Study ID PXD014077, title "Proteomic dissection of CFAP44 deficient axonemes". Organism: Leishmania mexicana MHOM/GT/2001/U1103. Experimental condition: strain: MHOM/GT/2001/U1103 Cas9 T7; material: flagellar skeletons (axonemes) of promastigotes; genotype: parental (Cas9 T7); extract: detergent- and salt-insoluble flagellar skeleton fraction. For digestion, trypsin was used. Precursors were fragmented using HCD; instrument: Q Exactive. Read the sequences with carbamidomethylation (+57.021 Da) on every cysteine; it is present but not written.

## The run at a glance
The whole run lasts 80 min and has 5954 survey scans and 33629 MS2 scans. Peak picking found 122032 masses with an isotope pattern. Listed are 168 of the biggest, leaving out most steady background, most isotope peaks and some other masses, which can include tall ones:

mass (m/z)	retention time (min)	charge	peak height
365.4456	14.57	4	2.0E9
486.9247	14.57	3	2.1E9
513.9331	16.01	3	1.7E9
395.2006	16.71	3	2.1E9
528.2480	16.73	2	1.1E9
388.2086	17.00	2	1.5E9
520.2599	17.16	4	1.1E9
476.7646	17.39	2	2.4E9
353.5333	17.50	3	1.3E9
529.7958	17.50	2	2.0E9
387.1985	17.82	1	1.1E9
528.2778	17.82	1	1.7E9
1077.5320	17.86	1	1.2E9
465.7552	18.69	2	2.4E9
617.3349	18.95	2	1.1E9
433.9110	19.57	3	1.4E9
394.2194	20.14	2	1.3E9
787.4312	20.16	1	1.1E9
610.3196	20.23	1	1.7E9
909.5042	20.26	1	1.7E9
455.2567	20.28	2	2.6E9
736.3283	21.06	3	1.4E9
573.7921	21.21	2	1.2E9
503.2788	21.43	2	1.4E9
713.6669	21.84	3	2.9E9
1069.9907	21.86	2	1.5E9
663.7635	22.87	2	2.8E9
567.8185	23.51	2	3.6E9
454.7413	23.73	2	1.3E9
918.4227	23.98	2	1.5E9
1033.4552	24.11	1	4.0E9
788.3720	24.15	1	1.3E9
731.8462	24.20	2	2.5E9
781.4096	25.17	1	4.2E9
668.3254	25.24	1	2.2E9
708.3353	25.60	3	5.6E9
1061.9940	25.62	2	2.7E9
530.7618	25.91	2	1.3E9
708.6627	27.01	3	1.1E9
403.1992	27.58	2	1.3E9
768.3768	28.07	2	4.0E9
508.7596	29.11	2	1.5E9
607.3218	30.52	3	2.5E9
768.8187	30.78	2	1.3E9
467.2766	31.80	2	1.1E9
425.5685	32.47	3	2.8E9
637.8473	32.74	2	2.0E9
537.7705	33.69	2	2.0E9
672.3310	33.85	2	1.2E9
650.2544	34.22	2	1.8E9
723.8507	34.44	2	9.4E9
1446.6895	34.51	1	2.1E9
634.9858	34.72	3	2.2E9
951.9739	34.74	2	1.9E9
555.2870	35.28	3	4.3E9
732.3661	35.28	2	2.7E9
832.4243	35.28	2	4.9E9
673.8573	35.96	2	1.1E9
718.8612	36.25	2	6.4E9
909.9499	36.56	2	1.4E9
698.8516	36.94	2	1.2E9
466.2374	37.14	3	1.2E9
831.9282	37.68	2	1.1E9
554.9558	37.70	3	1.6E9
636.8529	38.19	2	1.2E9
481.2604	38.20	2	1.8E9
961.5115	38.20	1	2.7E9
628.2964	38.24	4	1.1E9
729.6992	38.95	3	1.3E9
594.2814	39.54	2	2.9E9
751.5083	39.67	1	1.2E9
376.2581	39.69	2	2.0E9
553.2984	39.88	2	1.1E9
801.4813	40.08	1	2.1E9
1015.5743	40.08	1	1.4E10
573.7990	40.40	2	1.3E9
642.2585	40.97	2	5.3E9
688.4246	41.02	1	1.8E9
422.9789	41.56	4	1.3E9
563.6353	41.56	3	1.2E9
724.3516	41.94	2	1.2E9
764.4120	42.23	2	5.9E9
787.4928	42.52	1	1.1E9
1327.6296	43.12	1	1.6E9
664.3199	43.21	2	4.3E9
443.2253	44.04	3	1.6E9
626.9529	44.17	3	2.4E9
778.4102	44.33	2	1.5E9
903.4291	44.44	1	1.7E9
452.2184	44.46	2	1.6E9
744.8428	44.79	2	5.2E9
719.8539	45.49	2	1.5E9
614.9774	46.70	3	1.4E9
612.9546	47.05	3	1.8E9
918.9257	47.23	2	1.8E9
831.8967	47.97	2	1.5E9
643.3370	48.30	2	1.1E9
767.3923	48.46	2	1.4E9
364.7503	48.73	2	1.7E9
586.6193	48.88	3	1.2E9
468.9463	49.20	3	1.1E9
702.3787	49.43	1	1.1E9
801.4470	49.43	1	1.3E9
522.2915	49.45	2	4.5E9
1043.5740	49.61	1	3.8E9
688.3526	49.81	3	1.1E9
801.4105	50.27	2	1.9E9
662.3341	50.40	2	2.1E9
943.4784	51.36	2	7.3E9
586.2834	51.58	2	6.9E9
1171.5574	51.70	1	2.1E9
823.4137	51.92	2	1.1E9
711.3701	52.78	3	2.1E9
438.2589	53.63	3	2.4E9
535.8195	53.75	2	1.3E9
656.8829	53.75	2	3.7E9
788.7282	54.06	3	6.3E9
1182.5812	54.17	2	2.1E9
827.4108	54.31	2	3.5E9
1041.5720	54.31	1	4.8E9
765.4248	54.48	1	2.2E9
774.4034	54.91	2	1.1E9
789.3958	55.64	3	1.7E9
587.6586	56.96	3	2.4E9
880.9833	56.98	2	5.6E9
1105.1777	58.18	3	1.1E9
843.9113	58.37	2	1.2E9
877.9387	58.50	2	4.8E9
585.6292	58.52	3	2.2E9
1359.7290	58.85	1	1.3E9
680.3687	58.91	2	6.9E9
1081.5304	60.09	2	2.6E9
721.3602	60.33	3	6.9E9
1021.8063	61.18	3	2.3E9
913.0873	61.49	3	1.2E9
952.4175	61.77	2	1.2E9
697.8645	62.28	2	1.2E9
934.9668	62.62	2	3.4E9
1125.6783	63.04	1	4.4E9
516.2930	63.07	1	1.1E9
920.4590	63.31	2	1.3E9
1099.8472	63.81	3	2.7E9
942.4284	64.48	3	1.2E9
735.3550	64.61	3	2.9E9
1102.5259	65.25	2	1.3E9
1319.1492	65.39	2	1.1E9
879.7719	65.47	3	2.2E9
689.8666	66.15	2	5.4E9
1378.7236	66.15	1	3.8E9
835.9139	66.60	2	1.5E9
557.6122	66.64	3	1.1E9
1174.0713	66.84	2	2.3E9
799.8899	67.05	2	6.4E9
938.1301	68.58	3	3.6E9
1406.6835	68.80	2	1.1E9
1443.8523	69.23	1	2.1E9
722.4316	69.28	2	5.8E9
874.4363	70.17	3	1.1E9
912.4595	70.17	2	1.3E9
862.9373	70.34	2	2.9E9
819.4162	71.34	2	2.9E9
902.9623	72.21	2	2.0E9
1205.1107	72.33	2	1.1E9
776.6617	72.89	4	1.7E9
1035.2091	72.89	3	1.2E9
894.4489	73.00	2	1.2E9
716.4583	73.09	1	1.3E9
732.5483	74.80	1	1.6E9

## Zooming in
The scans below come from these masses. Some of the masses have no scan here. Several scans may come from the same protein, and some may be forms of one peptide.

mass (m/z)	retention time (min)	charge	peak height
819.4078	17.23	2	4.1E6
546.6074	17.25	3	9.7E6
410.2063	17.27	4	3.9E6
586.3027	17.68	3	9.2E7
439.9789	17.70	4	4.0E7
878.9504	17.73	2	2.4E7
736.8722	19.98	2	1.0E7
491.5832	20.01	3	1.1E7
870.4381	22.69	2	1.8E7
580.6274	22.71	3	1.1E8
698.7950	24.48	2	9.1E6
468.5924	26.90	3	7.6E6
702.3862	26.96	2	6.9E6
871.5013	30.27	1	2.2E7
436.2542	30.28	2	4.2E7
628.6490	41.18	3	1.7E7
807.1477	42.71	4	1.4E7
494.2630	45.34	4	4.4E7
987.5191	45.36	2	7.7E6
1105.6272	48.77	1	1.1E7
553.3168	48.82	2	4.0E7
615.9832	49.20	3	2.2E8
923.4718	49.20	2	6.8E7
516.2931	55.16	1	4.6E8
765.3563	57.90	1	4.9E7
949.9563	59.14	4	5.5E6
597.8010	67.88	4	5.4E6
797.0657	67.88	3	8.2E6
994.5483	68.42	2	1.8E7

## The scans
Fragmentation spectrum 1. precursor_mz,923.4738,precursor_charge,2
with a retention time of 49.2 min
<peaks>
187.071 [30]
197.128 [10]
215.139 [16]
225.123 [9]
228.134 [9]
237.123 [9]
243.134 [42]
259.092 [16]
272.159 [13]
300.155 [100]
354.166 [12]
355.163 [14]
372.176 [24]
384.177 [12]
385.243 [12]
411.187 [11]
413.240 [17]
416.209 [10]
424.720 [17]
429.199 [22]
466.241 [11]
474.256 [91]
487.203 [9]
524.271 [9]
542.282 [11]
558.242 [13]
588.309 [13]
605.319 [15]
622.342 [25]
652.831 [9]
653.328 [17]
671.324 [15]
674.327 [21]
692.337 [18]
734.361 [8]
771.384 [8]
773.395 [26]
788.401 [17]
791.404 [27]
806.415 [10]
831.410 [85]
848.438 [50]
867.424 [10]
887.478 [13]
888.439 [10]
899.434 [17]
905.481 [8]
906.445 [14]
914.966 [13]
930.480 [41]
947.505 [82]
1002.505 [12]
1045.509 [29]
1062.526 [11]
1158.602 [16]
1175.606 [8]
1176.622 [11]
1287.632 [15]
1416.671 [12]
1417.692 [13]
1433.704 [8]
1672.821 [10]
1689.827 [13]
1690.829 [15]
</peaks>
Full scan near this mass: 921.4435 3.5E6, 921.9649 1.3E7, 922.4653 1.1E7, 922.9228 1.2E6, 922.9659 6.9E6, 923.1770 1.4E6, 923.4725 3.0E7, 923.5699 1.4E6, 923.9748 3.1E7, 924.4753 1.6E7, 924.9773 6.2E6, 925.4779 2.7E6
Peak identities:
622.342: y4
848.438: y6 +PE
947.505: y7 +V
474.256: y7²⁺
1062.526: y8 +D
1175.606: y9 +L
588.309: y9²⁺
652.831: y10²⁺ +E
1433.704: y11 +E
300.155: b3 +LGE
413.240: b4 +L
542.282: b5 +E
671.324: b6 +E
899.434: b8 +LD
605.319: y4-NH3
734.361: y5-NH3
831.410: y6-NH3
930.480: y7-NH3
1045.509: y8-NH3
1287.632: y10-NH3
1416.671: y11-NH3
524.271: b5-H2O
272.159: a3
385.243: a4
187.071: int(GE)
197.128: int(VP)
215.139: int(EL-CO)
225.123: int(EL-H2O)
243.134: int(EL)
259.092: int(EE)
354.166: int(ELE-H2O)
355.163: int(PEQ)
372.176: int(ELE)
429.199: int(GELE)
487.203: int(EELD)
674.327: int(PEQYR)
Candidates:
  LGELEELDVPEQYRR (secure)
From: Cilia- and flagella-associated protein 45 (LMXM_10_1150, E9ANC5)

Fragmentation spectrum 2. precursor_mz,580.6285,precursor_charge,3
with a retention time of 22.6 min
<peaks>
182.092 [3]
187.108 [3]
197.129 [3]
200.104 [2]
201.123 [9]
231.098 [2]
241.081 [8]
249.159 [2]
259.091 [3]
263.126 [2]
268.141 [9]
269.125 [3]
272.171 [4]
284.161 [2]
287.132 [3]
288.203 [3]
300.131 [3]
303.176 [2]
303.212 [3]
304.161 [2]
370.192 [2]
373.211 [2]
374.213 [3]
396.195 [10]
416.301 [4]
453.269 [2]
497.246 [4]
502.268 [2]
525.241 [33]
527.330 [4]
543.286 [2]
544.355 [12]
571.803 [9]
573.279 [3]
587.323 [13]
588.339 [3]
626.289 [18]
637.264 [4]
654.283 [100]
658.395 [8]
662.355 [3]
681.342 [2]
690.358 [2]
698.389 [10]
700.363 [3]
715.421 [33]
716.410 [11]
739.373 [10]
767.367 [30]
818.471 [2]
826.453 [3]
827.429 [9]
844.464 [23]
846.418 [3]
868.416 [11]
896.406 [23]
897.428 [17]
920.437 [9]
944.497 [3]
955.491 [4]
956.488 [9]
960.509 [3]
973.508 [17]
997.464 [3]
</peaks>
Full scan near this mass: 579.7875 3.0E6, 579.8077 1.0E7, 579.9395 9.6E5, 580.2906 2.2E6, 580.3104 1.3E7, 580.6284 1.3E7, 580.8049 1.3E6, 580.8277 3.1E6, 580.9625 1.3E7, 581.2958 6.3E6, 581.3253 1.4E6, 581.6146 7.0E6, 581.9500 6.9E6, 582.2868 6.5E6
Peak identities:
303.212: y2 +RK
416.301: y3 +L
544.355: y4 +Q
658.395: y5 +N
715.421: y6 +G
844.464: y7 +E
973.508: y8 +E
268.141: b2 +(pyro)-QR
396.195: b3 +Q
525.241: b4 +E
263.126: b4²⁺
654.283: b5 +E
767.367: b6 +I
896.406: b7 +E
527.330: y4-NH3
698.389: y6-NH3
826.453: y7-H2O
827.429: y7-NH3
955.491: y8-H2O
956.488: y8-NH3
637.264: b5-NH3
497.246: a4
626.289: a5
739.373: a6
868.416: a7
231.098: int(EE-CO)
241.081: int(EE-H2O)
259.091: int(EE)
300.131: int(GNQ)
Candidates:
  (pyro)-QRQEEIEEGNQLRK (secure)
From: Cilia- and flagella-associated protein 45 (LMXM_10_1150, E9ANC5)

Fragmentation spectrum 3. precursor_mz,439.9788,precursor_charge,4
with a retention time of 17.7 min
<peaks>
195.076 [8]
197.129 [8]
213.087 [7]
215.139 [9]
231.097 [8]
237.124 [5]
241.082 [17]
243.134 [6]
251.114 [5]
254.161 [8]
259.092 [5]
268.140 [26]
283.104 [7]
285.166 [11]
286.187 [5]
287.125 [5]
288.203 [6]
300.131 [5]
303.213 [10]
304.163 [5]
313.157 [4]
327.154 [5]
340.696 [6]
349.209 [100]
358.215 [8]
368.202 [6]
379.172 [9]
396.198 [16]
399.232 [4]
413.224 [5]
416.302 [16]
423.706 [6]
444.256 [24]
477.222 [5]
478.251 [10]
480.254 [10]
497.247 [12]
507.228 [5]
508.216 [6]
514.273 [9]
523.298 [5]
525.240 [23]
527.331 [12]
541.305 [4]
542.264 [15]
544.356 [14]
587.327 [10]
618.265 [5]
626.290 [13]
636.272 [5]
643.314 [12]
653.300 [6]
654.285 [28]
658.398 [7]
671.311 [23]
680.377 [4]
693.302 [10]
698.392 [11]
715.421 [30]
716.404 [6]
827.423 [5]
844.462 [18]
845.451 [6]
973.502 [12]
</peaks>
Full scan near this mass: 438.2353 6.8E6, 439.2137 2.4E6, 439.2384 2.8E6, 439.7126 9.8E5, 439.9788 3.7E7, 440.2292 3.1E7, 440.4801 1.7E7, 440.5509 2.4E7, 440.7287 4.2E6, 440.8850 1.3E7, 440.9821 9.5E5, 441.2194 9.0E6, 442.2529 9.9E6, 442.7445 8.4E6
Relative to scan 2, this peptide measures about 17.02 Da heavier. Recurring here: scan 2's y2, y3, y4, y5, y6, y7 and y8. Shifted by that mass: that scan's b2 to 285.166, b3 to 413.224, b4 to 542.264, b5 to 671.311.
Peak identities:
303.213: y2 +RK
416.302: y3 +L
544.356: y4 +Q
658.398: y5 +N
715.421: y6 +G
358.215: y6²⁺
844.462: y7 +E
973.502: y8 +E
285.166: b2 +QR
413.224: b3 +Q
542.264: b4 +E
671.311: b5 +E
286.187: y2-NH3
527.331: y4-NH3
698.392: y6-NH3
478.251: y8-H2O²⁺
268.140: b2-NH3
396.198: b3-NH3
525.240: b4-NH3
653.300: b5-H2O
654.285: b5-NH3
327.154: b5-H2O²⁺
514.273: a4
643.314: a5
215.139: int(EI-CO)
231.097: int(EE-CO)
241.082: int(EE-H2O)
243.134: int(EI)
259.092: int(EE)
300.131: int(GNQ)
Candidates:
  QRQEEIEEGNQLRK (secure)
From: Cilia- and flagella-associated protein 45 (LMXM_10_1150, E9ANC5)

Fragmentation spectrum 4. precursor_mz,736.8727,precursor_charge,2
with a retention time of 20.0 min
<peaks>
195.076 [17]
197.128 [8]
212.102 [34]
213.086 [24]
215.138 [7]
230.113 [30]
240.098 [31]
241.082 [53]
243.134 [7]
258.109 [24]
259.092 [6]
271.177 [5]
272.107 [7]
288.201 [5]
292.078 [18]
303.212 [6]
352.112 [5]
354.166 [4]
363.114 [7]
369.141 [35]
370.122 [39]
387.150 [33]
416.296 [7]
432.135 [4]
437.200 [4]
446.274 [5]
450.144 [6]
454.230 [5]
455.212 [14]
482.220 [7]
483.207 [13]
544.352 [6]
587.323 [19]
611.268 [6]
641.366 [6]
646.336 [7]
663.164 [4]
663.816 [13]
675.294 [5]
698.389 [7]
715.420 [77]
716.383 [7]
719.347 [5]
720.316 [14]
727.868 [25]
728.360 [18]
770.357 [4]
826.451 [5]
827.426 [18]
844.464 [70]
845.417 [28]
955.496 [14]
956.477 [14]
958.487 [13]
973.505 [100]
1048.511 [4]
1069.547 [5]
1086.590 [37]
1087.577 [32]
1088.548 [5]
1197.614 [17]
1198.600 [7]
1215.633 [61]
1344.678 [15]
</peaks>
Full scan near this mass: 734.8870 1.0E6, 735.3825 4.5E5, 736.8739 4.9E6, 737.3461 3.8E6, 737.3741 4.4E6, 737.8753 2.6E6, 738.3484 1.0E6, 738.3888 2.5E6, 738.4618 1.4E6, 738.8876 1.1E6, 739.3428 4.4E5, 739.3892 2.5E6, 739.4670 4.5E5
Against scan 3, this peptide measures about 284.16 Da lighter. Recurring here: scan 3's y2, y3, y4, y6, y7 and y8. Moved by the same mass: scan 3's b4 to 258.109 (b2 here), b5 to 387.150 (b3 here).
Peak identities:
303.212: y2 +RK
416.296: y3 +L
544.352: y4 +Q
715.420: y6 +GN
844.464: y7 +E
973.505: y8 +E
1086.590: y9 +I
1215.633: y10 +E
1344.678: y11 +E
258.109: b2 +QE
387.150: b3 +E
663.816: b11²⁺
641.366: y5-NH3
698.389: y6-NH3
826.451: y7-H2O
955.496: y8-H2O
956.477: y8-NH3
1197.614: y10-H2O
1198.600: y10-NH3
240.098: b2-H2O
241.082: b2-NH3
369.141: b3-H2O
370.122: b3-NH3
482.220: b4-H2O
483.207: b4-NH3
611.268: b5-H2O
230.113: a2
727.868: precursor-H2O²⁺
728.360: precursor-NH3²⁺
215.138: int(EI-CO)
243.134: int(EI)
259.092: int(EE)
Candidates:
  QEEIEEGNQLRK (secure)
From: Cilia- and flagella-associated protein 45 (LMXM_10_1150, E9ANC5)

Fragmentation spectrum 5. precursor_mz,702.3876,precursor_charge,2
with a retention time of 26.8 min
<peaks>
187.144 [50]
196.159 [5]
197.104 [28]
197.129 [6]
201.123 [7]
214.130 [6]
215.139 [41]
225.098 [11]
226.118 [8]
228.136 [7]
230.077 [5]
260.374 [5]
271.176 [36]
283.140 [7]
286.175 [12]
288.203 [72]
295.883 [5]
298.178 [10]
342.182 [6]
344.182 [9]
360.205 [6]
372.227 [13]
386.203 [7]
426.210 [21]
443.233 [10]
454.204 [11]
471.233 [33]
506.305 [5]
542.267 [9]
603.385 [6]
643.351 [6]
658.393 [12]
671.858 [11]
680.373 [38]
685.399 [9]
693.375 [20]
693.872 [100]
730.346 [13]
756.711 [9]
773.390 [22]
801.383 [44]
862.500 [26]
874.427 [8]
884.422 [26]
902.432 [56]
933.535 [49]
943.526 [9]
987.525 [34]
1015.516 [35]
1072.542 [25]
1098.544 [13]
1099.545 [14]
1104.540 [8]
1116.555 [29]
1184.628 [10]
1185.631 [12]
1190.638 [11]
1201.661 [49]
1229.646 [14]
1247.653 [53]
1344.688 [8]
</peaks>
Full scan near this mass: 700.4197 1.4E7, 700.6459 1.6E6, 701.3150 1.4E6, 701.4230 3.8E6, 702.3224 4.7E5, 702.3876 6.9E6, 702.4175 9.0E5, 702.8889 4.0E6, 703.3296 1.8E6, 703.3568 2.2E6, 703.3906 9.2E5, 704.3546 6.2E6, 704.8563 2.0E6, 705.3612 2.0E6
Peak identities:
288.203: y2 +IR
603.385: y5 +TLT
862.500: y8 +STA
933.535: y9 +A
1190.638: y11 +QE
1247.653: y12 +G
214.130: b2 +RG
471.233: b4 +QE
542.267: b5 +A
730.346: b7 +ST
801.383: b8 +A
902.432: b9 +T
1015.516: b10 +L
1116.555: b11 +T
1229.646: b12 +I
271.176: y2-NH3
372.227: y3-NH3
197.104: b2-NH3
454.204: b4-NH3
884.422: b9-H2O
1098.544: b11-H2O
1099.545: b11-NH3
443.233: a4
773.390: a8
987.525: a10
693.375: precursor-H2O²⁺
693.872: precursor-NH3²⁺
187.144: int(TL-CO)
197.129: int(TL-H2O)
215.139: int(TL)
286.175: int(ATL)
Candidates:
  RGQEASTATLTIR (secure)
From: Leucine-rich repeat protein (LRRP) (LMXM_27_1290, E9AZ34)

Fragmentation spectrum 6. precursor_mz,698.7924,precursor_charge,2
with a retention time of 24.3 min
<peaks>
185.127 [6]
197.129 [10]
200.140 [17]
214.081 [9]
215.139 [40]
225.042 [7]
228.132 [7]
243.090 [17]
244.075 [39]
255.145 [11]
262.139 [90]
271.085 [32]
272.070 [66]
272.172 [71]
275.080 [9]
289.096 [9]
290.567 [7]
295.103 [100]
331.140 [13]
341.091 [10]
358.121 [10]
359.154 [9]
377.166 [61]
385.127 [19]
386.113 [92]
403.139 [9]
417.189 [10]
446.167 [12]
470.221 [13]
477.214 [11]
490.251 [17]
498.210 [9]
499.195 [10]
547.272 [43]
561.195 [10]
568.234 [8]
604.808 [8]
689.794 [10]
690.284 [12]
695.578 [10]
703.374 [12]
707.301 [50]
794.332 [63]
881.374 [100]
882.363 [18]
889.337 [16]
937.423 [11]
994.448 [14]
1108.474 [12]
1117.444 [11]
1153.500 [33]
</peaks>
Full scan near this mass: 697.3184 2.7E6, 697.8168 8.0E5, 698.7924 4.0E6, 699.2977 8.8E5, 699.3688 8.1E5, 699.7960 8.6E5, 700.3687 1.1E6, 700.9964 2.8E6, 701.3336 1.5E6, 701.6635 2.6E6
Peak identities:
262.139: y2 +DK
377.166: y3 +D
490.251: y4 +L
547.272: y5 +G
707.301: y6 +C
794.332: y7 +S
994.448: y9 +LS
289.096: b2 +QC
403.139: b3 +N
690.284: b6 +LSS
359.154: y3-H2O
271.085: b2-H2O
272.070: b2-NH3
385.127: b3-H2O
386.113: b3-NH3
498.210: b4-H2O
499.195: b4-NH3
1117.444: b10-H2O
689.794: precursor-H2O²⁺
200.140: int(NL-CO)
228.132: int(NL)
275.080: int(CN)
331.140: int(CGL)
446.167: int(CGLD)
Candidates:
  QCNLSSCGLDDK (secure)
From: Leucine-rich repeat protein (LRRP) (LMXM_27_1290, E9AZ34)

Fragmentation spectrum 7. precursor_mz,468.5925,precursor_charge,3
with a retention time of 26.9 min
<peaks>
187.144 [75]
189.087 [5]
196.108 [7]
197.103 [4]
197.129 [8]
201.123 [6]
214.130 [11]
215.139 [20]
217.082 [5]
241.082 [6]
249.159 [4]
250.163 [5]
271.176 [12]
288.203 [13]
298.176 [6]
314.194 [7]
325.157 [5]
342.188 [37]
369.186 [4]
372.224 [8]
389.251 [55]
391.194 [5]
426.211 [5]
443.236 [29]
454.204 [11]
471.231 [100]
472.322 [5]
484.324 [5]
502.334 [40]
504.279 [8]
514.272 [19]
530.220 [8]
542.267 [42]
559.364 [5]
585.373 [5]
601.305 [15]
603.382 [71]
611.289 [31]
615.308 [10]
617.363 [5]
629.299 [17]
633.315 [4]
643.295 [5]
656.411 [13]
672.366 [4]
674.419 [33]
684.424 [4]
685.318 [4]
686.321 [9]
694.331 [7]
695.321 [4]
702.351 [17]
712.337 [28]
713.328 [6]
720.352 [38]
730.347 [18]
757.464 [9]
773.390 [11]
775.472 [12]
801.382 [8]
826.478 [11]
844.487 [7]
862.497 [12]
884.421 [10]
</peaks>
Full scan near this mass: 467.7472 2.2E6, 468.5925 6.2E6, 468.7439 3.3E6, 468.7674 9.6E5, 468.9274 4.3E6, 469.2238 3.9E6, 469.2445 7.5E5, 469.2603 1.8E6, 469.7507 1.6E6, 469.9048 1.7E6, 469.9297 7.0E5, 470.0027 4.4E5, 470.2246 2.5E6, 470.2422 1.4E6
Same neutral mass as scan 5, at another charge and at about the same time. The peaks in common include scan 5's b2, b4, b5, b7, b8, y2, y5 and y8.
Peak identities:
288.203: y2 +IR
389.251: y3 +T
502.334: y4 +L
603.382: y5 +T
674.419: y6 +A
775.472: y7 +T
862.497: y8 +S
214.130: b2 +RG
342.188: b3 +Q
471.231: b4 +E
542.267: b5 +A
629.299: b6 +S
730.347: b7 +T
801.382: b8 +A
271.176: y2-NH3
372.224: y3-NH3
484.324: y4-H2O
585.373: y5-H2O
656.411: y6-H2O
844.487: y8-H2O
197.103: b2-NH3
454.204: b4-NH3
611.289: b6-H2O
712.337: b7-H2O
884.421: b9-H2O
314.194: a3
443.236: a4
514.272: a5
601.305: a6
702.351: a7
773.390: a8
187.144: int(TL-CO)
189.087: int(ST)
197.129: int(TL-H2O)
215.139: int(TL)
Candidates:
  RGQEASTATLTIR (secure)
From: Leucine-rich repeat protein (LRRP) (LMXM_27_1290, E9AZ34)

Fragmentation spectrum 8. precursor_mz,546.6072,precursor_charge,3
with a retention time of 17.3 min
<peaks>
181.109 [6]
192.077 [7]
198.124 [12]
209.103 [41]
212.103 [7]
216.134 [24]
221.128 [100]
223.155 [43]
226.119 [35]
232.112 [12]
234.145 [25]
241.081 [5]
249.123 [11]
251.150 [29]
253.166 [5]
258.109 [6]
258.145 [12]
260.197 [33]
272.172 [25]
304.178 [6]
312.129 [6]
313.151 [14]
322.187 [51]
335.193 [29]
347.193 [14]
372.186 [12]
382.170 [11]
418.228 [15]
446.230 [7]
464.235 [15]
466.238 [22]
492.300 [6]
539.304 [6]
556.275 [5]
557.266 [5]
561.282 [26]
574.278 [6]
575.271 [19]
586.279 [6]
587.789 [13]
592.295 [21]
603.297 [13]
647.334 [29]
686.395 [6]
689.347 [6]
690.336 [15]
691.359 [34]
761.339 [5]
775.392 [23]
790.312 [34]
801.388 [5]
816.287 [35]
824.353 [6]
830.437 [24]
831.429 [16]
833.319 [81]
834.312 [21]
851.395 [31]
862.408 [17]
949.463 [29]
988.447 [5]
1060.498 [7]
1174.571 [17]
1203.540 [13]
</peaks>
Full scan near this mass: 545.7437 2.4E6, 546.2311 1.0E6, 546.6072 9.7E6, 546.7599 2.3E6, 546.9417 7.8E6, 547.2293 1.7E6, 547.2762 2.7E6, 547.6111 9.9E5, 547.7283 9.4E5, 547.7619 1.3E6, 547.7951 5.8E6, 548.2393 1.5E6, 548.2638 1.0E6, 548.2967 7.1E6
Peak identities:
234.145: y2 +SK
335.193: y3 +T
464.235: y4 +E
592.295: y5 +Q
691.359: y6 +V
851.395: y7 +C
988.447: y8 +H
1203.540: y10 +TN
322.187: b3 +LAH
1174.571: b10
587.789: b10²⁺
216.134: y2-H2O
446.230: y4-H2O
574.278: y5-H2O
575.271: y5-NH3
304.178: b3-H2O
466.238: int(HITN)
Candidates:
  LAHITNHCVQETSK (secure)
From: Tubulin--tyrosine ligase (LMXM_31_2930, E9B373)

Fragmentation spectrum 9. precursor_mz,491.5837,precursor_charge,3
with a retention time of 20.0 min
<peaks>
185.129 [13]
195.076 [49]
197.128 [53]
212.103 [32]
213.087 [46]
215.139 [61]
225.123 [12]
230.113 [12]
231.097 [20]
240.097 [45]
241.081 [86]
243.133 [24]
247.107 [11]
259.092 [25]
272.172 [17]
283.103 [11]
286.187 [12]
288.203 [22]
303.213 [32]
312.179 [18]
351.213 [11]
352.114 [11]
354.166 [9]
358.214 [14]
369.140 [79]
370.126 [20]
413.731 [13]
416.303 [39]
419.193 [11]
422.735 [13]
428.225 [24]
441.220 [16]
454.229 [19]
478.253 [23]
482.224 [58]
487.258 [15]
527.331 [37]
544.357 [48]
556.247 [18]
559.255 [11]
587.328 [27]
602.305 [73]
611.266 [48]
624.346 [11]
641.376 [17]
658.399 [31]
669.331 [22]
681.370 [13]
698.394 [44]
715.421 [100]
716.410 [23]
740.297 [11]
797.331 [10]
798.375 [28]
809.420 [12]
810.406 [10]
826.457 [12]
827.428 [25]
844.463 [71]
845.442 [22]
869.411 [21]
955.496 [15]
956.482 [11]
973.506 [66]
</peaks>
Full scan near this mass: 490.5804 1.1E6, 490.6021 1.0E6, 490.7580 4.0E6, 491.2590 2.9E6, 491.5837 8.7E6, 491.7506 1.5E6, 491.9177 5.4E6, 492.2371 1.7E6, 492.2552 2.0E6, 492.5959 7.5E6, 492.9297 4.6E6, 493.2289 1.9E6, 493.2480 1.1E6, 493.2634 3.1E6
Same neutral mass as scan 4, at another charge and at about the same time. Recurring here: scan 4's y2, y4, y6, y7 and y8.
Peak identities:
303.213: y2 +RK
544.357: y4 +QL
658.399: y5 +N
715.421: y6 +G
358.214: y6²⁺
844.463: y7 +E
422.735: y7²⁺
973.506: y8 +E
487.258: y8²⁺
286.187: y2-NH3
527.331: y4-NH3
641.376: y5-NH3
698.394: y6-NH3
826.457: y7-H2O
413.731: y7-H2O²⁺
955.496: y8-H2O
956.482: y8-NH3
478.253: y8-H2O²⁺
240.097: b2-H2O
241.081: b2-NH3
369.140: b3-H2O
370.126: b3-NH3
482.224: b4-H2O
611.266: b5-H2O
797.331: b7-H2O
230.113: a2
215.139: int(EI-CO)
225.123: int(EI-H2O)
231.097: int(EE-CO)
243.133: int(EI)
259.092: int(EE)
Candidates:
  QEEIEEGNQLRK (secure)
From: Cilia- and flagella-associated protein 45 (LMXM_10_1150, E9ANC5)

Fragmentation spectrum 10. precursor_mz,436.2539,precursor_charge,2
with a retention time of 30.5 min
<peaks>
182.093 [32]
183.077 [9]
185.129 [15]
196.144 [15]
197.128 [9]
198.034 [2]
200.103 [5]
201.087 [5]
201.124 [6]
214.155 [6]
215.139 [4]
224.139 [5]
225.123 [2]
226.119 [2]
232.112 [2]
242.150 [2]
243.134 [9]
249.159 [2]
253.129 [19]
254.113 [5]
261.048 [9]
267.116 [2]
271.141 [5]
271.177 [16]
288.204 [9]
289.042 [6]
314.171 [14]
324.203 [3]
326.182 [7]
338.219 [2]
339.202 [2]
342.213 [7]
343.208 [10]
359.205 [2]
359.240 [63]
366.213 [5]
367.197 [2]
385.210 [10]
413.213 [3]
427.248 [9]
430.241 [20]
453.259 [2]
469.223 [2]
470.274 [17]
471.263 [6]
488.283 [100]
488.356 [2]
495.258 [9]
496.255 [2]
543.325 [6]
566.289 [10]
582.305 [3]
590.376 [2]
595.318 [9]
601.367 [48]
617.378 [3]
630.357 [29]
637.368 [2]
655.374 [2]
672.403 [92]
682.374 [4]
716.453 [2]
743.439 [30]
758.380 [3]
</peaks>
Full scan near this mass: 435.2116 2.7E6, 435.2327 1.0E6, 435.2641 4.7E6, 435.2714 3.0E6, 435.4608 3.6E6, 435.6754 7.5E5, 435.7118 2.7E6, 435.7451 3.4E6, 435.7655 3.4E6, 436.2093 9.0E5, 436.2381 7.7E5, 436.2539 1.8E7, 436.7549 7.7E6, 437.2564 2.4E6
Peak identities:
288.204: y2 +IR
359.240: y3 +A
488.283: y4 +E
601.367: y5 +L
672.403: y6 +A
743.439: y7 +A
200.103: b2 +QA
271.141: b3 +A
271.177: y2-NH3
342.213: y3-NH3
470.274: y4-H2O
655.374: y6-NH3
182.093: b2-H2O
183.077: b2-NH3
253.129: b3-H2O
254.113: b3-NH3
366.213: b4-H2O
367.197: b4-NH3
495.258: b5-H2O
566.289: b6-H2O
427.248: precursor-H2O²⁺
185.129: int(AL)
201.087: int(EA)
215.139: int(LE-CO)
225.123: int(LE-H2O)
243.134: int(LE)
314.171: int(ALE)
385.210: int(AALE)
Candidates:
  QAALEAIR (secure)
From: Cilia- and flagella-associated protein 45 (LMXM_10_1150, E9ANC5)

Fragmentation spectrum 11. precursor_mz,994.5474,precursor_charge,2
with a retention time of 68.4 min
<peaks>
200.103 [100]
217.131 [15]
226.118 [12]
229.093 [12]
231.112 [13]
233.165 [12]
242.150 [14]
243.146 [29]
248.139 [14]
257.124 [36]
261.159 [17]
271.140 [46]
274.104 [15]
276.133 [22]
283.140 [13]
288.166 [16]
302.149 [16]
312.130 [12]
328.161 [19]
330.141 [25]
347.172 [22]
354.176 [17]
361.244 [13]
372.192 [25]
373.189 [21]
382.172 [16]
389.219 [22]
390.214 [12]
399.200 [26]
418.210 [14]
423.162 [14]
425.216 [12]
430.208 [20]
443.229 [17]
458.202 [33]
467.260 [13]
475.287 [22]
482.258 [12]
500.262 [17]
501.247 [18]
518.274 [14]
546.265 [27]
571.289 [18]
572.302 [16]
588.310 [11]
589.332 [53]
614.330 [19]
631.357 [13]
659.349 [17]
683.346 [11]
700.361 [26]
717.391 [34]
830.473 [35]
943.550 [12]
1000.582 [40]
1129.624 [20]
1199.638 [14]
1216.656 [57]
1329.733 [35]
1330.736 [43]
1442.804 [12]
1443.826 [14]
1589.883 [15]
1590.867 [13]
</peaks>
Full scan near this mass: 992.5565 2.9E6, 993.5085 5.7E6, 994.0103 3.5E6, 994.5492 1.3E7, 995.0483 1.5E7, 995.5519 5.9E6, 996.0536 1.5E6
Peak identities:
361.244: y3 +TIK
475.287: y4 +N
589.332: y5 +N
717.391: y6 +Q
830.473: y7 +L
943.550: y8 +L
1000.582: y9 +G
1129.624: y10 +E
1216.656: y11 +S
1329.733: y12 +L
1442.804: y13 +L
1589.883: y14 +F
200.103: b3 +AAG
271.140: b4 +A
399.200: b5 +Q
546.265: b6 +F
659.349: b7 +L
572.302: y5-NH3
700.361: y6-NH3
1199.638: y11-NH3
382.172: b5-NH3
243.146: a4
518.274: a6
631.357: a7
229.093: int(NN)
233.165: int(FL-CO)
242.150: int(LQ)
248.139: int(QF-CO)
257.124: int(GAQ)
261.159: int(FL)
274.104: int(SEG)
276.133: int(QF)
312.130: int(NNT-H2O)
328.161: int(AGAQ)
330.141: int(NNT)
347.172: int(AQF)
389.219: int(QFL)
458.202: int(QNNT)
1330.736: y12 M+1
Candidates:
  AAGAQFLLSEGLLQNNTIK (secure)
From: Leucine-rich repeat protein (LRRP) (LMXM_27_1290, E9AZ34)

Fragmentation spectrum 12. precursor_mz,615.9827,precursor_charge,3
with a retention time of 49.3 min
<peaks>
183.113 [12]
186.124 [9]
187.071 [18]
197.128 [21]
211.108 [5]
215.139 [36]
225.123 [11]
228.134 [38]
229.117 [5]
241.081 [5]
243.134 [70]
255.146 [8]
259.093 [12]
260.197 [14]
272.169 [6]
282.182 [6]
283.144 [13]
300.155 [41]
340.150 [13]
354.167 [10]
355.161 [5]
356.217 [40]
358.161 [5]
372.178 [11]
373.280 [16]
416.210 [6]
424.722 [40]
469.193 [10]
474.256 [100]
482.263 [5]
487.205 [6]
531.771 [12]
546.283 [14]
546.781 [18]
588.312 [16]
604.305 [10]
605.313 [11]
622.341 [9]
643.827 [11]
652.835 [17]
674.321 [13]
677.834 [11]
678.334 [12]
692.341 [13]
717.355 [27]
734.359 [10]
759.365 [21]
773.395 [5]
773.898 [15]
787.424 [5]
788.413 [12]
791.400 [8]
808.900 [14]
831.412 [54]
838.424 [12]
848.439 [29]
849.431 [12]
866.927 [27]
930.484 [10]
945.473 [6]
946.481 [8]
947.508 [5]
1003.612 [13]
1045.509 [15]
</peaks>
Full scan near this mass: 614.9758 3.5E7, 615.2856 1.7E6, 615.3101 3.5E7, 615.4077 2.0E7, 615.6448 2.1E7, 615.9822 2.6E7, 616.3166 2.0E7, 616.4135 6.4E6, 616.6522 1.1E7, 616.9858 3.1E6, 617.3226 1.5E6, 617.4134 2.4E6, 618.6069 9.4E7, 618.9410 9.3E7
The same neutral mass as scan 1, in a different charge state and at about the same time. Recurring here: that scan's b3, y4, y6, y7, y7²⁺, y9²⁺ and y10²⁺.
Peak identities:
622.341: y4
848.439: y6 +PE
424.722: y6²⁺
947.508: y7 +V
474.256: y7²⁺
531.771: y8²⁺ +D
588.312: y9²⁺ +L
652.835: y10²⁺ +E
717.355: y11²⁺ +E
773.898: y12²⁺ +L
838.424: y13²⁺ +E
866.927: y14²⁺ +G
300.155: b3 +LGE
605.313: y4-NH3
734.359: y5-NH3
831.412: y6-NH3
416.210: y6-NH3²⁺
930.484: y7-NH3
1045.509: y8-NH3
643.827: y10-H2O²⁺
187.071: int(GE)
197.128: int(VP)
215.139: int(EL-CO)
225.123: int(EL-H2O)
229.117: int(LD)
241.081: int(EE-H2O)
243.134: int(EL)
259.093: int(EE)
340.150: int(ELD-H2O)
354.167: int(ELE-H2O)
355.161: int(PEQ)
358.161: int(ELD)
372.178: int(ELE)
487.205: int(EELD)
Candidates:
  LGELEELDVPEQYRR (secure)
From: Cilia- and flagella-associated protein 45 (LMXM_10_1150, E9ANC5)

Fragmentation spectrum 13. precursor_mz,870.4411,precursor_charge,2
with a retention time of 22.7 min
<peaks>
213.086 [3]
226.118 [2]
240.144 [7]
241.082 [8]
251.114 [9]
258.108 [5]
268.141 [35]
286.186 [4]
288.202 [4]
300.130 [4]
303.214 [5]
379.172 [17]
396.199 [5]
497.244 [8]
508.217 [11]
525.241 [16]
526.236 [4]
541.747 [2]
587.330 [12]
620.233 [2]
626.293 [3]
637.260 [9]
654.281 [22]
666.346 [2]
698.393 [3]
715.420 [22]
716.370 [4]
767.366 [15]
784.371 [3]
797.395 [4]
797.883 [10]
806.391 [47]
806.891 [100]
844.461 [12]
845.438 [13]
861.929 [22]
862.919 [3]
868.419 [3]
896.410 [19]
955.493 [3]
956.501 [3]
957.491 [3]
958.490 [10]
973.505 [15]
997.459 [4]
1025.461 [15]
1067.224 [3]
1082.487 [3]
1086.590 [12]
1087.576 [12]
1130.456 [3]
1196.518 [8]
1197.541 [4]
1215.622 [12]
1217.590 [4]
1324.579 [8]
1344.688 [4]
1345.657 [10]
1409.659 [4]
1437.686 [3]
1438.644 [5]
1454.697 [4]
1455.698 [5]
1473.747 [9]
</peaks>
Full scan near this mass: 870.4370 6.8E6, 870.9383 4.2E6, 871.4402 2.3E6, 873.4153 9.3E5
The same neutral mass as scan 2, in a different charge state and at about the same time. The peaks in common include that scan's b4, b5, b6, b7, y2, y6, y7 and y8.
Peak identities:
303.214: y2 +RK
715.420: y6
844.461: y7 +E
973.505: y8 +E
1086.590: y9 +I
1215.622: y10 +E
1344.688: y11 +E
268.141: b2 +(pyro)-QR
396.199: b3 +Q
525.241: b4 +E
654.281: b5 +E
767.366: b6 +I
896.410: b7 +E
1025.461: b8 +E
1082.487: b9 +G
541.747: b9²⁺
1196.518: b10 +N
1324.579: b11 +Q
797.395: b13²⁺ +LR
286.186: y2-NH3
698.393: y6-NH3
955.493: y8-H2O
1455.698: y12-NH3
251.114: b2-NH3
379.172: b3-NH3
508.217: b4-NH3
637.260: b5-NH3
240.144: a2
497.244: a4
626.293: a5
868.419: a7
997.459: a8
861.929: precursor-NH3²⁺
258.108: int(QE)
300.130: int(GNQ)
956.501: y8-H2O M+1
Candidates:
  (pyro)-QRQEEIEEGNQLRK (secure)
From: Cilia- and flagella-associated protein 45 (LMXM_10_1150, E9ANC5)

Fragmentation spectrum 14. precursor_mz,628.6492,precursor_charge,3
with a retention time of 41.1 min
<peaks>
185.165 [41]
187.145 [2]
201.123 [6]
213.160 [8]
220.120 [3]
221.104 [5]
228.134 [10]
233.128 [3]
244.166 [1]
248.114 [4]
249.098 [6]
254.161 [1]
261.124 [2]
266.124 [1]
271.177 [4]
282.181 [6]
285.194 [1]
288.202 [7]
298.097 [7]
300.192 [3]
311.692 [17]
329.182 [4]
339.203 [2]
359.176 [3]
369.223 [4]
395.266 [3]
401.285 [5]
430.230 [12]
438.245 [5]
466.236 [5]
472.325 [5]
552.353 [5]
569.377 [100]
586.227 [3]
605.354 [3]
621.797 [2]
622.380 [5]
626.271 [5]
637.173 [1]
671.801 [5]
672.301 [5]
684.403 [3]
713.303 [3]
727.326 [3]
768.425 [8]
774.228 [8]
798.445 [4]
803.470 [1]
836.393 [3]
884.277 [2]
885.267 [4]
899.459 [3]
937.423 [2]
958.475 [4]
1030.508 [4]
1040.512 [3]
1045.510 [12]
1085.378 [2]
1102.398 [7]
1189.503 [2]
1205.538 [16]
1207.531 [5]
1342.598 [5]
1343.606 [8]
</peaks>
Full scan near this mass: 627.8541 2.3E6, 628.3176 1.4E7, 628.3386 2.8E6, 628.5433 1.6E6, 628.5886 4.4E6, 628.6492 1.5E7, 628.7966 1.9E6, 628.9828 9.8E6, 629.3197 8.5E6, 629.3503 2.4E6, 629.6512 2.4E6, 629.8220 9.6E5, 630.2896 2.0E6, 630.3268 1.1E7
Peak identities:
288.202: y2 +LR
401.285: y3 +I
472.325: y4 +A
569.377: y5 +P
285.194: y5²⁺
684.403: y6 +D
798.445: y7 +N
958.475: y8 +C
1045.510: y9 +S
1205.538: y10 +C
1342.598: y11 +H
671.801: y11²⁺
213.160: b2 +VI
300.192: b3 +S
271.177: y2-NH3
552.353: y5-NH3
282.181: b3-H2O
395.266: b4-H2O
185.165: a2
201.123: int(IS)
266.124: int(QH)
298.097: int(HC)
329.182: int(SLQ)
672.301: y11²⁺ M+1
1343.606: y11 M+1
Candidates:
  VISLQHCSCNDPAILR as its M+1 isotope (secure)
From: Leucine-rich repeat protein (LRRP) (LMXM_27_1290, E9AZ34)

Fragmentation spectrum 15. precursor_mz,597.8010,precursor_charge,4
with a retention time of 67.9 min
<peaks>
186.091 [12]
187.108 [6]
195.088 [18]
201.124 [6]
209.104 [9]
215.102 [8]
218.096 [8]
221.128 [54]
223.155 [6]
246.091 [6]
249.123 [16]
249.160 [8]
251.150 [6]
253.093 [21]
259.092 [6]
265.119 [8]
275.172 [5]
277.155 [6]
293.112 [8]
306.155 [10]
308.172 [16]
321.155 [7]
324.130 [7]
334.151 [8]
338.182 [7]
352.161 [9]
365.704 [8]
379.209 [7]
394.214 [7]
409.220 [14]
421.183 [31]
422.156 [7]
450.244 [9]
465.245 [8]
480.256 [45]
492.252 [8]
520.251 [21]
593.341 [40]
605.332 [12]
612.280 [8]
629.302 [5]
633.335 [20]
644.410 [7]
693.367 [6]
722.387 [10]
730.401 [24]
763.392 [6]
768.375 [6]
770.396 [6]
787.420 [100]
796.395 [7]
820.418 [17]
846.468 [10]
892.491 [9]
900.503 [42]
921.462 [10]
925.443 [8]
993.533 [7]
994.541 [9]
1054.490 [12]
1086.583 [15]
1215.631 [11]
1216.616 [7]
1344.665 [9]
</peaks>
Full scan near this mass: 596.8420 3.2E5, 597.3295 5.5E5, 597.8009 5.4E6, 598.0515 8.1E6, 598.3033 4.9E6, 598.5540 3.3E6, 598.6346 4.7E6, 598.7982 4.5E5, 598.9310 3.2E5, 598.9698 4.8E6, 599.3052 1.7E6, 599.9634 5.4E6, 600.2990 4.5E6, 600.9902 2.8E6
Peak identities:
338.182: y2 +YR
409.220: y3 +A
480.256: y4 +A
593.341: y5 +I
730.401: y6 +H
365.704: y6²⁺
787.420: y7 +G
394.214: y7²⁺
900.503: y8 +L
1086.583: y9 +W
1215.631: y10 +E
1344.665: y11 +E
249.123: b2 +FT
321.155: y2-NH3
770.396: y7-NH3
221.128: a2
187.108: int(DV-CO)
195.088: int(GH)
209.104: int(AH)
215.102: int(DV)
223.155: int(HI-CO)
249.160: int(LY-CO)
251.150: int(HI)
253.093: int(HD)
259.092: int(EE)
265.119: int(YE-CO)
277.155: int(LY)
293.112: int(YE)
306.155: int(PAH)
308.172: int(LGH)
324.130: int(AHD)
352.161: int(HDV)
379.209: int(GHIA)
421.183: int(PAHD)
422.156: int(YEE)
465.245: int(HDVL)
520.251: int(PAHDV)
633.335: int(PAHDVL)
Candidates:
  FTPAHDVLYEEWLGHIAAYR (secure)
From: Choline/carnitine acyltransferase domain-containing protein (LMXM_28_0440, E9AZK4)
Probable co-eluting peptide: NMAGLAAMLTGSATSAAAGK, charge 3, m/z 598.64; its peaks: b2 246.091, y3 275.172, b7 629.302, y9 763.392, y10 820.418, y11 921.462

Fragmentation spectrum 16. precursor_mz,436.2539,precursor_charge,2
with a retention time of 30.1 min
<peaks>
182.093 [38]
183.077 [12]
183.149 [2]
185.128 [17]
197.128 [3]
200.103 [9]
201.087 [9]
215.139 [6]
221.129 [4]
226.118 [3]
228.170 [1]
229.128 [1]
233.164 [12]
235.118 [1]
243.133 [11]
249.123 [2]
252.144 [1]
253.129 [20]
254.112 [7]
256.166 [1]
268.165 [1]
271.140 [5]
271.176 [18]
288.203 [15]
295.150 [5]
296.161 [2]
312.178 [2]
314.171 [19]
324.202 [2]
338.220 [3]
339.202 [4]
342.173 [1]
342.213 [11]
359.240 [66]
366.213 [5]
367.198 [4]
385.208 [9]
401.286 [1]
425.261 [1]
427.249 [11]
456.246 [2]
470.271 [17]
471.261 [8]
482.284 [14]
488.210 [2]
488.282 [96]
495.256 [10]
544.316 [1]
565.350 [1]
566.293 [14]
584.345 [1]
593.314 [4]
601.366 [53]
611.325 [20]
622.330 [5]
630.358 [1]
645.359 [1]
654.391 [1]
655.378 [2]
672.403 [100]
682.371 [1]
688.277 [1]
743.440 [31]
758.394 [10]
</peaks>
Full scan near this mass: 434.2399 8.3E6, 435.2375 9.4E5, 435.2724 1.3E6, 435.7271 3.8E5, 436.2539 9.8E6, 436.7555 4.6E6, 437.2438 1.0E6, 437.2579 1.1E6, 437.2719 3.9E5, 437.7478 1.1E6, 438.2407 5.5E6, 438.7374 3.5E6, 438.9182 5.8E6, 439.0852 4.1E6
Same precursor as scan 10 and at about the same time. Recurring here: that scan's b2, b3, y2, y3, y4, y5, y6 and y7.
Peak identities:
288.203: y2 +IR
359.240: y3 +A
488.282: y4 +E
601.366: y5 +L
672.403: y6 +A
743.440: y7 +A
200.103: b2 +QA
271.140: b3 +A
271.176: y2-NH3
342.213: y3-NH3
470.271: y4-H2O
584.345: y5-NH3
654.391: y6-H2O
655.378: y6-NH3
182.093: b2-H2O
183.077: b2-NH3
253.129: b3-H2O
254.112: b3-NH3
366.213: b4-H2O
367.198: b4-NH3
495.256: b5-H2O
566.293: b6-H2O
427.249: precursor-H2O²⁺
185.128: int(AL)
201.087: int(EA)
215.139: int(LE-CO)
243.133: int(LE)
256.166: int(AAL)
296.161: int(ALE-H2O)
314.171: int(ALE)
385.208: int(AALE)
Candidates:
  QAALEAIR (secure)
From: Cilia- and flagella-associated protein 45 (LMXM_10_1150, E9ANC5)
Probable co-eluting peptide: LFEGIHR, charge 2, m/z 436.24; its peaks: y2 312.178, y3 425.261, y4 482.284, y5 611.325, y6 758.394

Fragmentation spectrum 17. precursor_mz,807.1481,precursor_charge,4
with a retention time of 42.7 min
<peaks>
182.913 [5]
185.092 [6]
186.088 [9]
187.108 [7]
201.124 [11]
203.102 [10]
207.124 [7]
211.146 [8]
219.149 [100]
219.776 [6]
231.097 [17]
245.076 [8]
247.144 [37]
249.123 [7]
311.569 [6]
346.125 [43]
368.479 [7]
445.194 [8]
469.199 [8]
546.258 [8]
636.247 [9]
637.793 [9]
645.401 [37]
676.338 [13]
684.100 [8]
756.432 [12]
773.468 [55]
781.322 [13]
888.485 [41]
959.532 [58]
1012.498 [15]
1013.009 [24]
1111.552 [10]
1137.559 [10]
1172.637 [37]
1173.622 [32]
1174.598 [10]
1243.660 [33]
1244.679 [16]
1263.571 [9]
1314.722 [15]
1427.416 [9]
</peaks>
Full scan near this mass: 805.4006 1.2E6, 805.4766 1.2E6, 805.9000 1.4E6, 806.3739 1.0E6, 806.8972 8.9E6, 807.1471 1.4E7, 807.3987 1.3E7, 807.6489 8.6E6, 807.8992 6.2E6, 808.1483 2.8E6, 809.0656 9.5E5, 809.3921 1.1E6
Peak identities:
645.401: y6
773.468: y7 +Q
888.485: y8 +D
959.532: y9 +A
1172.637: y12 +GGV
1243.660: y13 +A
1314.722: y14 +A
1012.498: y20²⁺
247.144: b2 +VF
756.432: y7-NH3
219.149: a2
186.088: int(AN)
203.102: int(TE-CO)
231.097: int(TE)
245.076: int(ED)
249.123: int(FT)
346.125: int(TED)
445.194: int(TEDV)
1013.009: y20²⁺ M+1
Candidates:
  VFTEDVANEPVPHDTCVAAGGVADQGATLRK as its M+1 isotope (probable)
From: Choline/carnitine acyltransferase domain-containing protein (LMXM_28_0440, E9AZK4)

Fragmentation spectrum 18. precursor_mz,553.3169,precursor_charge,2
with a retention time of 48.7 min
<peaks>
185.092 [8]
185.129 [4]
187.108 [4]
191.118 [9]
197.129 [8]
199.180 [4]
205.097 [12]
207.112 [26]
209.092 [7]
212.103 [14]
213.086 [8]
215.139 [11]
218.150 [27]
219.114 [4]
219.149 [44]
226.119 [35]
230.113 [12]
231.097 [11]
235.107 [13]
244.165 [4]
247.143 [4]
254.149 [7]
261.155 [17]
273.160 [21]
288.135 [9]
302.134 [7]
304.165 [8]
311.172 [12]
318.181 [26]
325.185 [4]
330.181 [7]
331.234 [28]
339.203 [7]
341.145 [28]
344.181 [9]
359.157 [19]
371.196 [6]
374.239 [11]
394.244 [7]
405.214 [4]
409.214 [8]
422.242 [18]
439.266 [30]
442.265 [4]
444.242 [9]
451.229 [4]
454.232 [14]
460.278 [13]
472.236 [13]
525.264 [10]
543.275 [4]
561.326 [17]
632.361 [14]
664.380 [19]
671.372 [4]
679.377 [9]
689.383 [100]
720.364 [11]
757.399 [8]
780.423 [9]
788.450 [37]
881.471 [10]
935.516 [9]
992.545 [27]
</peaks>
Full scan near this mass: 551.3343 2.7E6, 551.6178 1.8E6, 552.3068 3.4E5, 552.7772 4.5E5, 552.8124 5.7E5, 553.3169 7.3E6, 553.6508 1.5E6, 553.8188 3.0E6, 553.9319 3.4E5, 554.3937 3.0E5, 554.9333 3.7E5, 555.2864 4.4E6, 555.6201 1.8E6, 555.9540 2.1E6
Peak identities:
218.150: y2 +AK
331.234: y3 +L
460.278: y4 +E
561.326: y5 +T
632.361: y6 +A
689.383: y7 +G
788.450: y8 +V
935.516: y9 +F
992.545: y10 +G
318.181: b3 +IGF
442.265: y4-H2O
671.372: y7-H2O
212.103: int(GAT-H2O)
230.113: int(GAT)
302.134: int(ATE)
304.165: int(GFV)
344.181: int(TEL)
359.157: int(GATE)
Candidates:
  IGFVGATELAK (secure)
From: Leucine-rich repeat protein (LRRP) (LMXM_27_1290, E9AZ34)

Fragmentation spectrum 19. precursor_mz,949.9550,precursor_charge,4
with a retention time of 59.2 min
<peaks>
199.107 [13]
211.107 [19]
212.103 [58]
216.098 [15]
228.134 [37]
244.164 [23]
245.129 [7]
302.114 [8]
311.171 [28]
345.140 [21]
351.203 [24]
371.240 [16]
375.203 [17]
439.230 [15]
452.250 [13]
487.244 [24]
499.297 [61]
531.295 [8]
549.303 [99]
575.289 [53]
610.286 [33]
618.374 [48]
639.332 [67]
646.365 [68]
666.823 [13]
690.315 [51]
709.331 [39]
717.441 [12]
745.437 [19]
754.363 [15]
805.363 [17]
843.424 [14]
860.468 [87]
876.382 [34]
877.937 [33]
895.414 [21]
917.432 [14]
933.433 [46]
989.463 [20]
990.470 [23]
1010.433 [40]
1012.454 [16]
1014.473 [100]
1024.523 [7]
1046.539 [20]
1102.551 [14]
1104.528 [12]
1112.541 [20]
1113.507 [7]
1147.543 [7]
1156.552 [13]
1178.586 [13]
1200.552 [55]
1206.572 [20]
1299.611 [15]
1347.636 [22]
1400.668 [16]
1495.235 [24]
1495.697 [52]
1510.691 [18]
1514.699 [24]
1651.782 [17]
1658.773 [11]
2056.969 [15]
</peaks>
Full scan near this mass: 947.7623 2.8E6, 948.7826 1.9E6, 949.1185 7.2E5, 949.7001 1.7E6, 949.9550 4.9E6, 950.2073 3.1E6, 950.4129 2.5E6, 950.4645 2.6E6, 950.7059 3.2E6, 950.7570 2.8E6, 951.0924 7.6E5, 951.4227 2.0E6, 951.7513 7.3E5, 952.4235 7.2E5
Peak identities:
639.332: y6
754.363: y7 +D
917.432: y8 +Y
1014.473: y9 +P
1200.552: y10 +W
1299.611: y11 +V
1400.668: y12 +T
1514.699: y13 +N
1651.782: y14 +H
990.470: y18²⁺
1112.541: y20²⁺ +PF
228.134: b2 +VQ
375.203: b3 +F
690.315: b6 +DAE
1147.543: y21-NH3²⁺
211.107: b2-NH3
2056.969: b21-NH3
311.171: int(PNV)
439.230: int(PNVQ)
Candidates:
  VQFDAEGTAGAPNVQSPFVSAAHNTVWPYDAAAHNR as its M+1 isotope (probable)
  VQFDAEGTAGAPN(deam)VQSPFVSAAHNTVWPYDAAAHNR (outside chance)
From: Choline/carnitine acyltransferase domain-containing protein (LMXM_28_0440, E9AZK4)

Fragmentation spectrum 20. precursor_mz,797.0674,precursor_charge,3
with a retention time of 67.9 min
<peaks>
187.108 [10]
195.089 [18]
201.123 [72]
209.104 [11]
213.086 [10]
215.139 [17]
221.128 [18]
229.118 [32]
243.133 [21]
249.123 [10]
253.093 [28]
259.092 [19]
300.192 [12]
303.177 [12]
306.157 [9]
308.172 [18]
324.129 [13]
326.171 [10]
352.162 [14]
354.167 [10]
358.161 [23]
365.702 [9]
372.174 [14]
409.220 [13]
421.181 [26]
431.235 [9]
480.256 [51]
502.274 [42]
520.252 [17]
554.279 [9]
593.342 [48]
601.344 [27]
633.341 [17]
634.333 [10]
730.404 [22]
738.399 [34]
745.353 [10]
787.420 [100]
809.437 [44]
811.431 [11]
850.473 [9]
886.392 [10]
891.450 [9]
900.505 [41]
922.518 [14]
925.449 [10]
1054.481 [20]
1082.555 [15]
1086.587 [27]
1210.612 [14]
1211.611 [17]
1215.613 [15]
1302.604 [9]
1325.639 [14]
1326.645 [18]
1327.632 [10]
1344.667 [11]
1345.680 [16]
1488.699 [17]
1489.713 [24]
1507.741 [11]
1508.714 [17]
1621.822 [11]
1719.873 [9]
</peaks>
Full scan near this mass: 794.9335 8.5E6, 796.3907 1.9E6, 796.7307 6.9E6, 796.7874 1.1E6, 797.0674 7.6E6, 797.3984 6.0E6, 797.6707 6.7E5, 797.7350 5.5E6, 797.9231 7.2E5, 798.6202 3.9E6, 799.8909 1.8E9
Peak identities:
409.220: y3 +AYR
480.256: y4 +A
593.342: y5 +I
730.404: y6 +H
365.702: y6²⁺
787.420: y7 +G
900.505: y8 +L
1086.587: y9 +W
1215.613: y10 +E
1344.667: y11 +E
1507.741: y12 +Y
1719.873: y14 +VL
249.123: b2 +FT
554.279: b5 +PAH
1302.604: b11
1488.699: b12 +W
1326.645: y11-H2O
1327.632: y11-NH3
1489.713: y12-H2O
745.353: y12-H2O²⁺
221.128: a2
306.157: int(PAH)
308.172: int(LGH)
324.129: int(AHD)
352.162: int(HDV)
421.181: int(PAHD)
520.252: int(PAHDV)
1345.680: y11 M+1
Candidates:
  FTPAHDVLYEEWLGHIAAYR as its M+1 isotope (secure)
From: Choline/carnitine acyltransferase domain-containing protein (LMXM_28_0440, E9AZK4)

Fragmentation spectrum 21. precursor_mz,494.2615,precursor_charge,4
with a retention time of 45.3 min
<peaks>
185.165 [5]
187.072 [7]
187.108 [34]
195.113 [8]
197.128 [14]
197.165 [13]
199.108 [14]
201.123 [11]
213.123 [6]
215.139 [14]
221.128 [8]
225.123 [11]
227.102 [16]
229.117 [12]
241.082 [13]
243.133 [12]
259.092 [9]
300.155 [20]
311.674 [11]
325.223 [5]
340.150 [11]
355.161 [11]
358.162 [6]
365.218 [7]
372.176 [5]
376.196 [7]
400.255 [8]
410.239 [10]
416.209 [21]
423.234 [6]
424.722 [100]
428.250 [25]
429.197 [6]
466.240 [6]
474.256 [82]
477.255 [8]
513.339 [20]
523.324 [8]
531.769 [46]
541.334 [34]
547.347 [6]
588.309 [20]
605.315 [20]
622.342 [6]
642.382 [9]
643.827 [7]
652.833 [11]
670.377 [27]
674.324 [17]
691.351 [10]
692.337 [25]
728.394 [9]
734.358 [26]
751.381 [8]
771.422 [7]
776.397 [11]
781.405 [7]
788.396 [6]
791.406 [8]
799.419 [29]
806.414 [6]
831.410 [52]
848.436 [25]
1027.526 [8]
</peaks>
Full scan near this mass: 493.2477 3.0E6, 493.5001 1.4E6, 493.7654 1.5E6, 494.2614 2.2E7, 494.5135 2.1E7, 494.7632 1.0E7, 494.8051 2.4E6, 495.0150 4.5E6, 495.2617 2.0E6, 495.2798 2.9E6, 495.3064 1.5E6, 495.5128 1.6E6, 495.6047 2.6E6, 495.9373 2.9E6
Compared with scan 1, this peptide measures about 128.08 Da heavier. The peaks in common include scan 1's y4, y6, y7²⁺, y9²⁺ and y10²⁺. Moved by the same mass: scan 1's b3 to 428.250 (b4 here), b4 to 541.334 (b5 here), b5 to 670.377 (b6 here), b6 to 799.419 (b7 here), b8 to 1027.526 (b9 here).
Peak identities:
622.342: y4
311.674: y4²⁺
751.381: y5 +E
376.196: y5²⁺
848.436: y6 +P
424.722: y6²⁺
474.256: y7²⁺ +V
531.769: y8²⁺ +D
588.309: y9²⁺ +L
652.833: y10²⁺ +E
428.250: b4
541.334: b5 +L
670.377: b6 +E
799.419: b7 +E
1027.526: b9 +LD
477.255: y3-NH3
605.315: y4-NH3
734.358: y5-NH3
831.410: y6-NH3
416.209: y6-NH3²⁺
643.827: y10-H2O²⁺
410.239: b4-H2O
523.324: b5-H2O
781.405: b7-H2O
400.255: a4
513.339: a5
642.382: a6
771.422: a7
187.072: int(GE)
197.128: int(VP)
199.108: int(PE-CO)
201.123: int(LD-CO)
215.139: int(EL-CO)
225.123: int(EL-H2O)
227.102: int(PE)
229.117: int(LD)
241.082: int(EE-H2O)
243.133: int(EL)
259.092: int(EE)
300.155: int(LGE)
340.150: int(ELD-H2O)
355.161: int(PEQ)
358.162: int(ELD)
372.176: int(ELE)
429.197: int(GELE)
674.324: int(PEQYR)
Candidates:
  KLGELEELDVPEQYRR (secure)
From: Cilia- and flagella-associated protein 45 (LMXM_10_1150, E9ANC5)

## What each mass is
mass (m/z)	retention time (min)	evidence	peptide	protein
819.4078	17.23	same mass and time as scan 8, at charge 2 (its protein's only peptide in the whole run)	LAHITNHCVQETSK	Tubulin--tyrosine ligase (E9B373) (rests on one peptide)
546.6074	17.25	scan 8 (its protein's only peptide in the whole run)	LAHITNHCVQETSK	Tubulin--tyrosine ligase (E9B373) (rests on one peptide)
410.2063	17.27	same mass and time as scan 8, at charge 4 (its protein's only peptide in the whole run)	LAHITNHCVQETSK	Tubulin--tyrosine ligase (E9B373) (rests on one peptide)
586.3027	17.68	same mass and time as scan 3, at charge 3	QRQEEIEEGNQLRK	Cilia- and flagella-associated protein 45 (E9ANC5)
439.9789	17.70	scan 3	QRQEEIEEGNQLRK	Cilia- and flagella-associated protein 45 (E9ANC5)
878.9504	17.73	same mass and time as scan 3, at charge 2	QRQEEIEEGNQLRK	Cilia- and flagella-associated protein 45 (E9ANC5)
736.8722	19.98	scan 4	QEEIEEGNQLRK	Cilia- and flagella-associated protein 45 (E9ANC5)
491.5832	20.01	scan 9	QEEIEEGNQLRK	Cilia- and flagella-associated protein 45 (E9ANC5)
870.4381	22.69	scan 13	(pyro)-QRQEEIEEGNQLRK	Cilia- and flagella-associated protein 45 (E9ANC5)
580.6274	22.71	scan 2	(pyro)-QRQEEIEEGNQLRK	Cilia- and flagella-associated protein 45 (E9ANC5)
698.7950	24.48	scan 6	QCNLSSCGLDDK	Leucine-rich repeat protein (LRRP) (E9AZ34)
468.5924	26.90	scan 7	RGQEASTATLTIR	Leucine-rich repeat protein (LRRP) (E9AZ34)
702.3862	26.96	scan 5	RGQEASTATLTIR	Leucine-rich repeat protein (LRRP) (E9AZ34)
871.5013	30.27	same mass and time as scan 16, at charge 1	QAALEAIR	Cilia- and flagella-associated protein 45 (E9ANC5)
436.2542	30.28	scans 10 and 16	QAALEAIR	Cilia- and flagella-associated protein 45 (E9ANC5)
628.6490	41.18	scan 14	VISLQHCSCNDPAILR as its M+1 isotope	Leucine-rich repeat protein (LRRP) (E9AZ34)
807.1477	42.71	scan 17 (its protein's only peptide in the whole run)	VFTEDVANEPVPHDTCVAAGGVADQGATLRK as its M+1 isotope	Choline/carnitine acyltransferase domain-containing protein (E9AZK4) (rests on one peptide)
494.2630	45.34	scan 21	KLGELEELDVPEQYRR	Cilia- and flagella-associated protein 45 (E9ANC5)
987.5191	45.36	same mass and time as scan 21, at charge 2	KLGELEELDVPEQYRR	Cilia- and flagella-associated protein 45 (E9ANC5)
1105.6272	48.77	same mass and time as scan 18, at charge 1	IGFVGATELAK	Leucine-rich repeat protein (LRRP) (E9AZ34)
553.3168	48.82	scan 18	IGFVGATELAK	Leucine-rich repeat protein (LRRP) (E9AZ34)
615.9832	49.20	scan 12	LGELEELDVPEQYRR	Cilia- and flagella-associated protein 45 (E9ANC5)
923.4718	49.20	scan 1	LGELEELDVPEQYRR	Cilia- and flagella-associated protein 45 (E9ANC5)
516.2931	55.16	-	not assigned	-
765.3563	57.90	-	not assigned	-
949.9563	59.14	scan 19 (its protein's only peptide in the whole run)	VQFDAEGTAGAPNVQSPFVSAAHNTVWPYDAAAHNR as its M+1 isotope	Choline/carnitine acyltransferase domain-containing protein (E9AZK4) (rests on one peptide)
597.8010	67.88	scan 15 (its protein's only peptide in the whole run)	FTPAHDVLYEEWLGHIAAYR	Choline/carnitine acyltransferase domain-containing protein (E9AZK4) (rests on one peptide)
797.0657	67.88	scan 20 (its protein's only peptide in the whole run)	FTPAHDVLYEEWLGHIAAYR as its M+1 isotope	Choline/carnitine acyltransferase domain-containing protein (E9AZK4) (rests on one peptide)
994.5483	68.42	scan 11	AAGAQFLLSEGLLQNNTIK	Leucine-rich repeat protein (LRRP) (E9AZ34)

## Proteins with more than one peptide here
- Scans 1, 2, 3, 4, 9, 10, 12, 13, 16 and 21: 5 peptides of Cilia- and flagella-associated protein 45 (LMXM_10_1150, E9ANC5). These scans cover residues 429-442, 448-455 and 458-473 of its 480 residues.
- Scans 5, 6, 7, 11, 14 and 18: 5 peptides of Leucine-rich repeat protein (LRRP) (LMXM_27_1290, E9AZ34). These scans cover residues 229-239, 259-289 and 363-391 of its 396 residues.
- Scans 15, 17, 19 and 20: 3 peptides of Choline/carnitine acyltransferase domain-containing protein (LMXM_28_0440, E9AZK4). These scans cover residues 13-48, 108-127 and 465-495 of its 774 residues.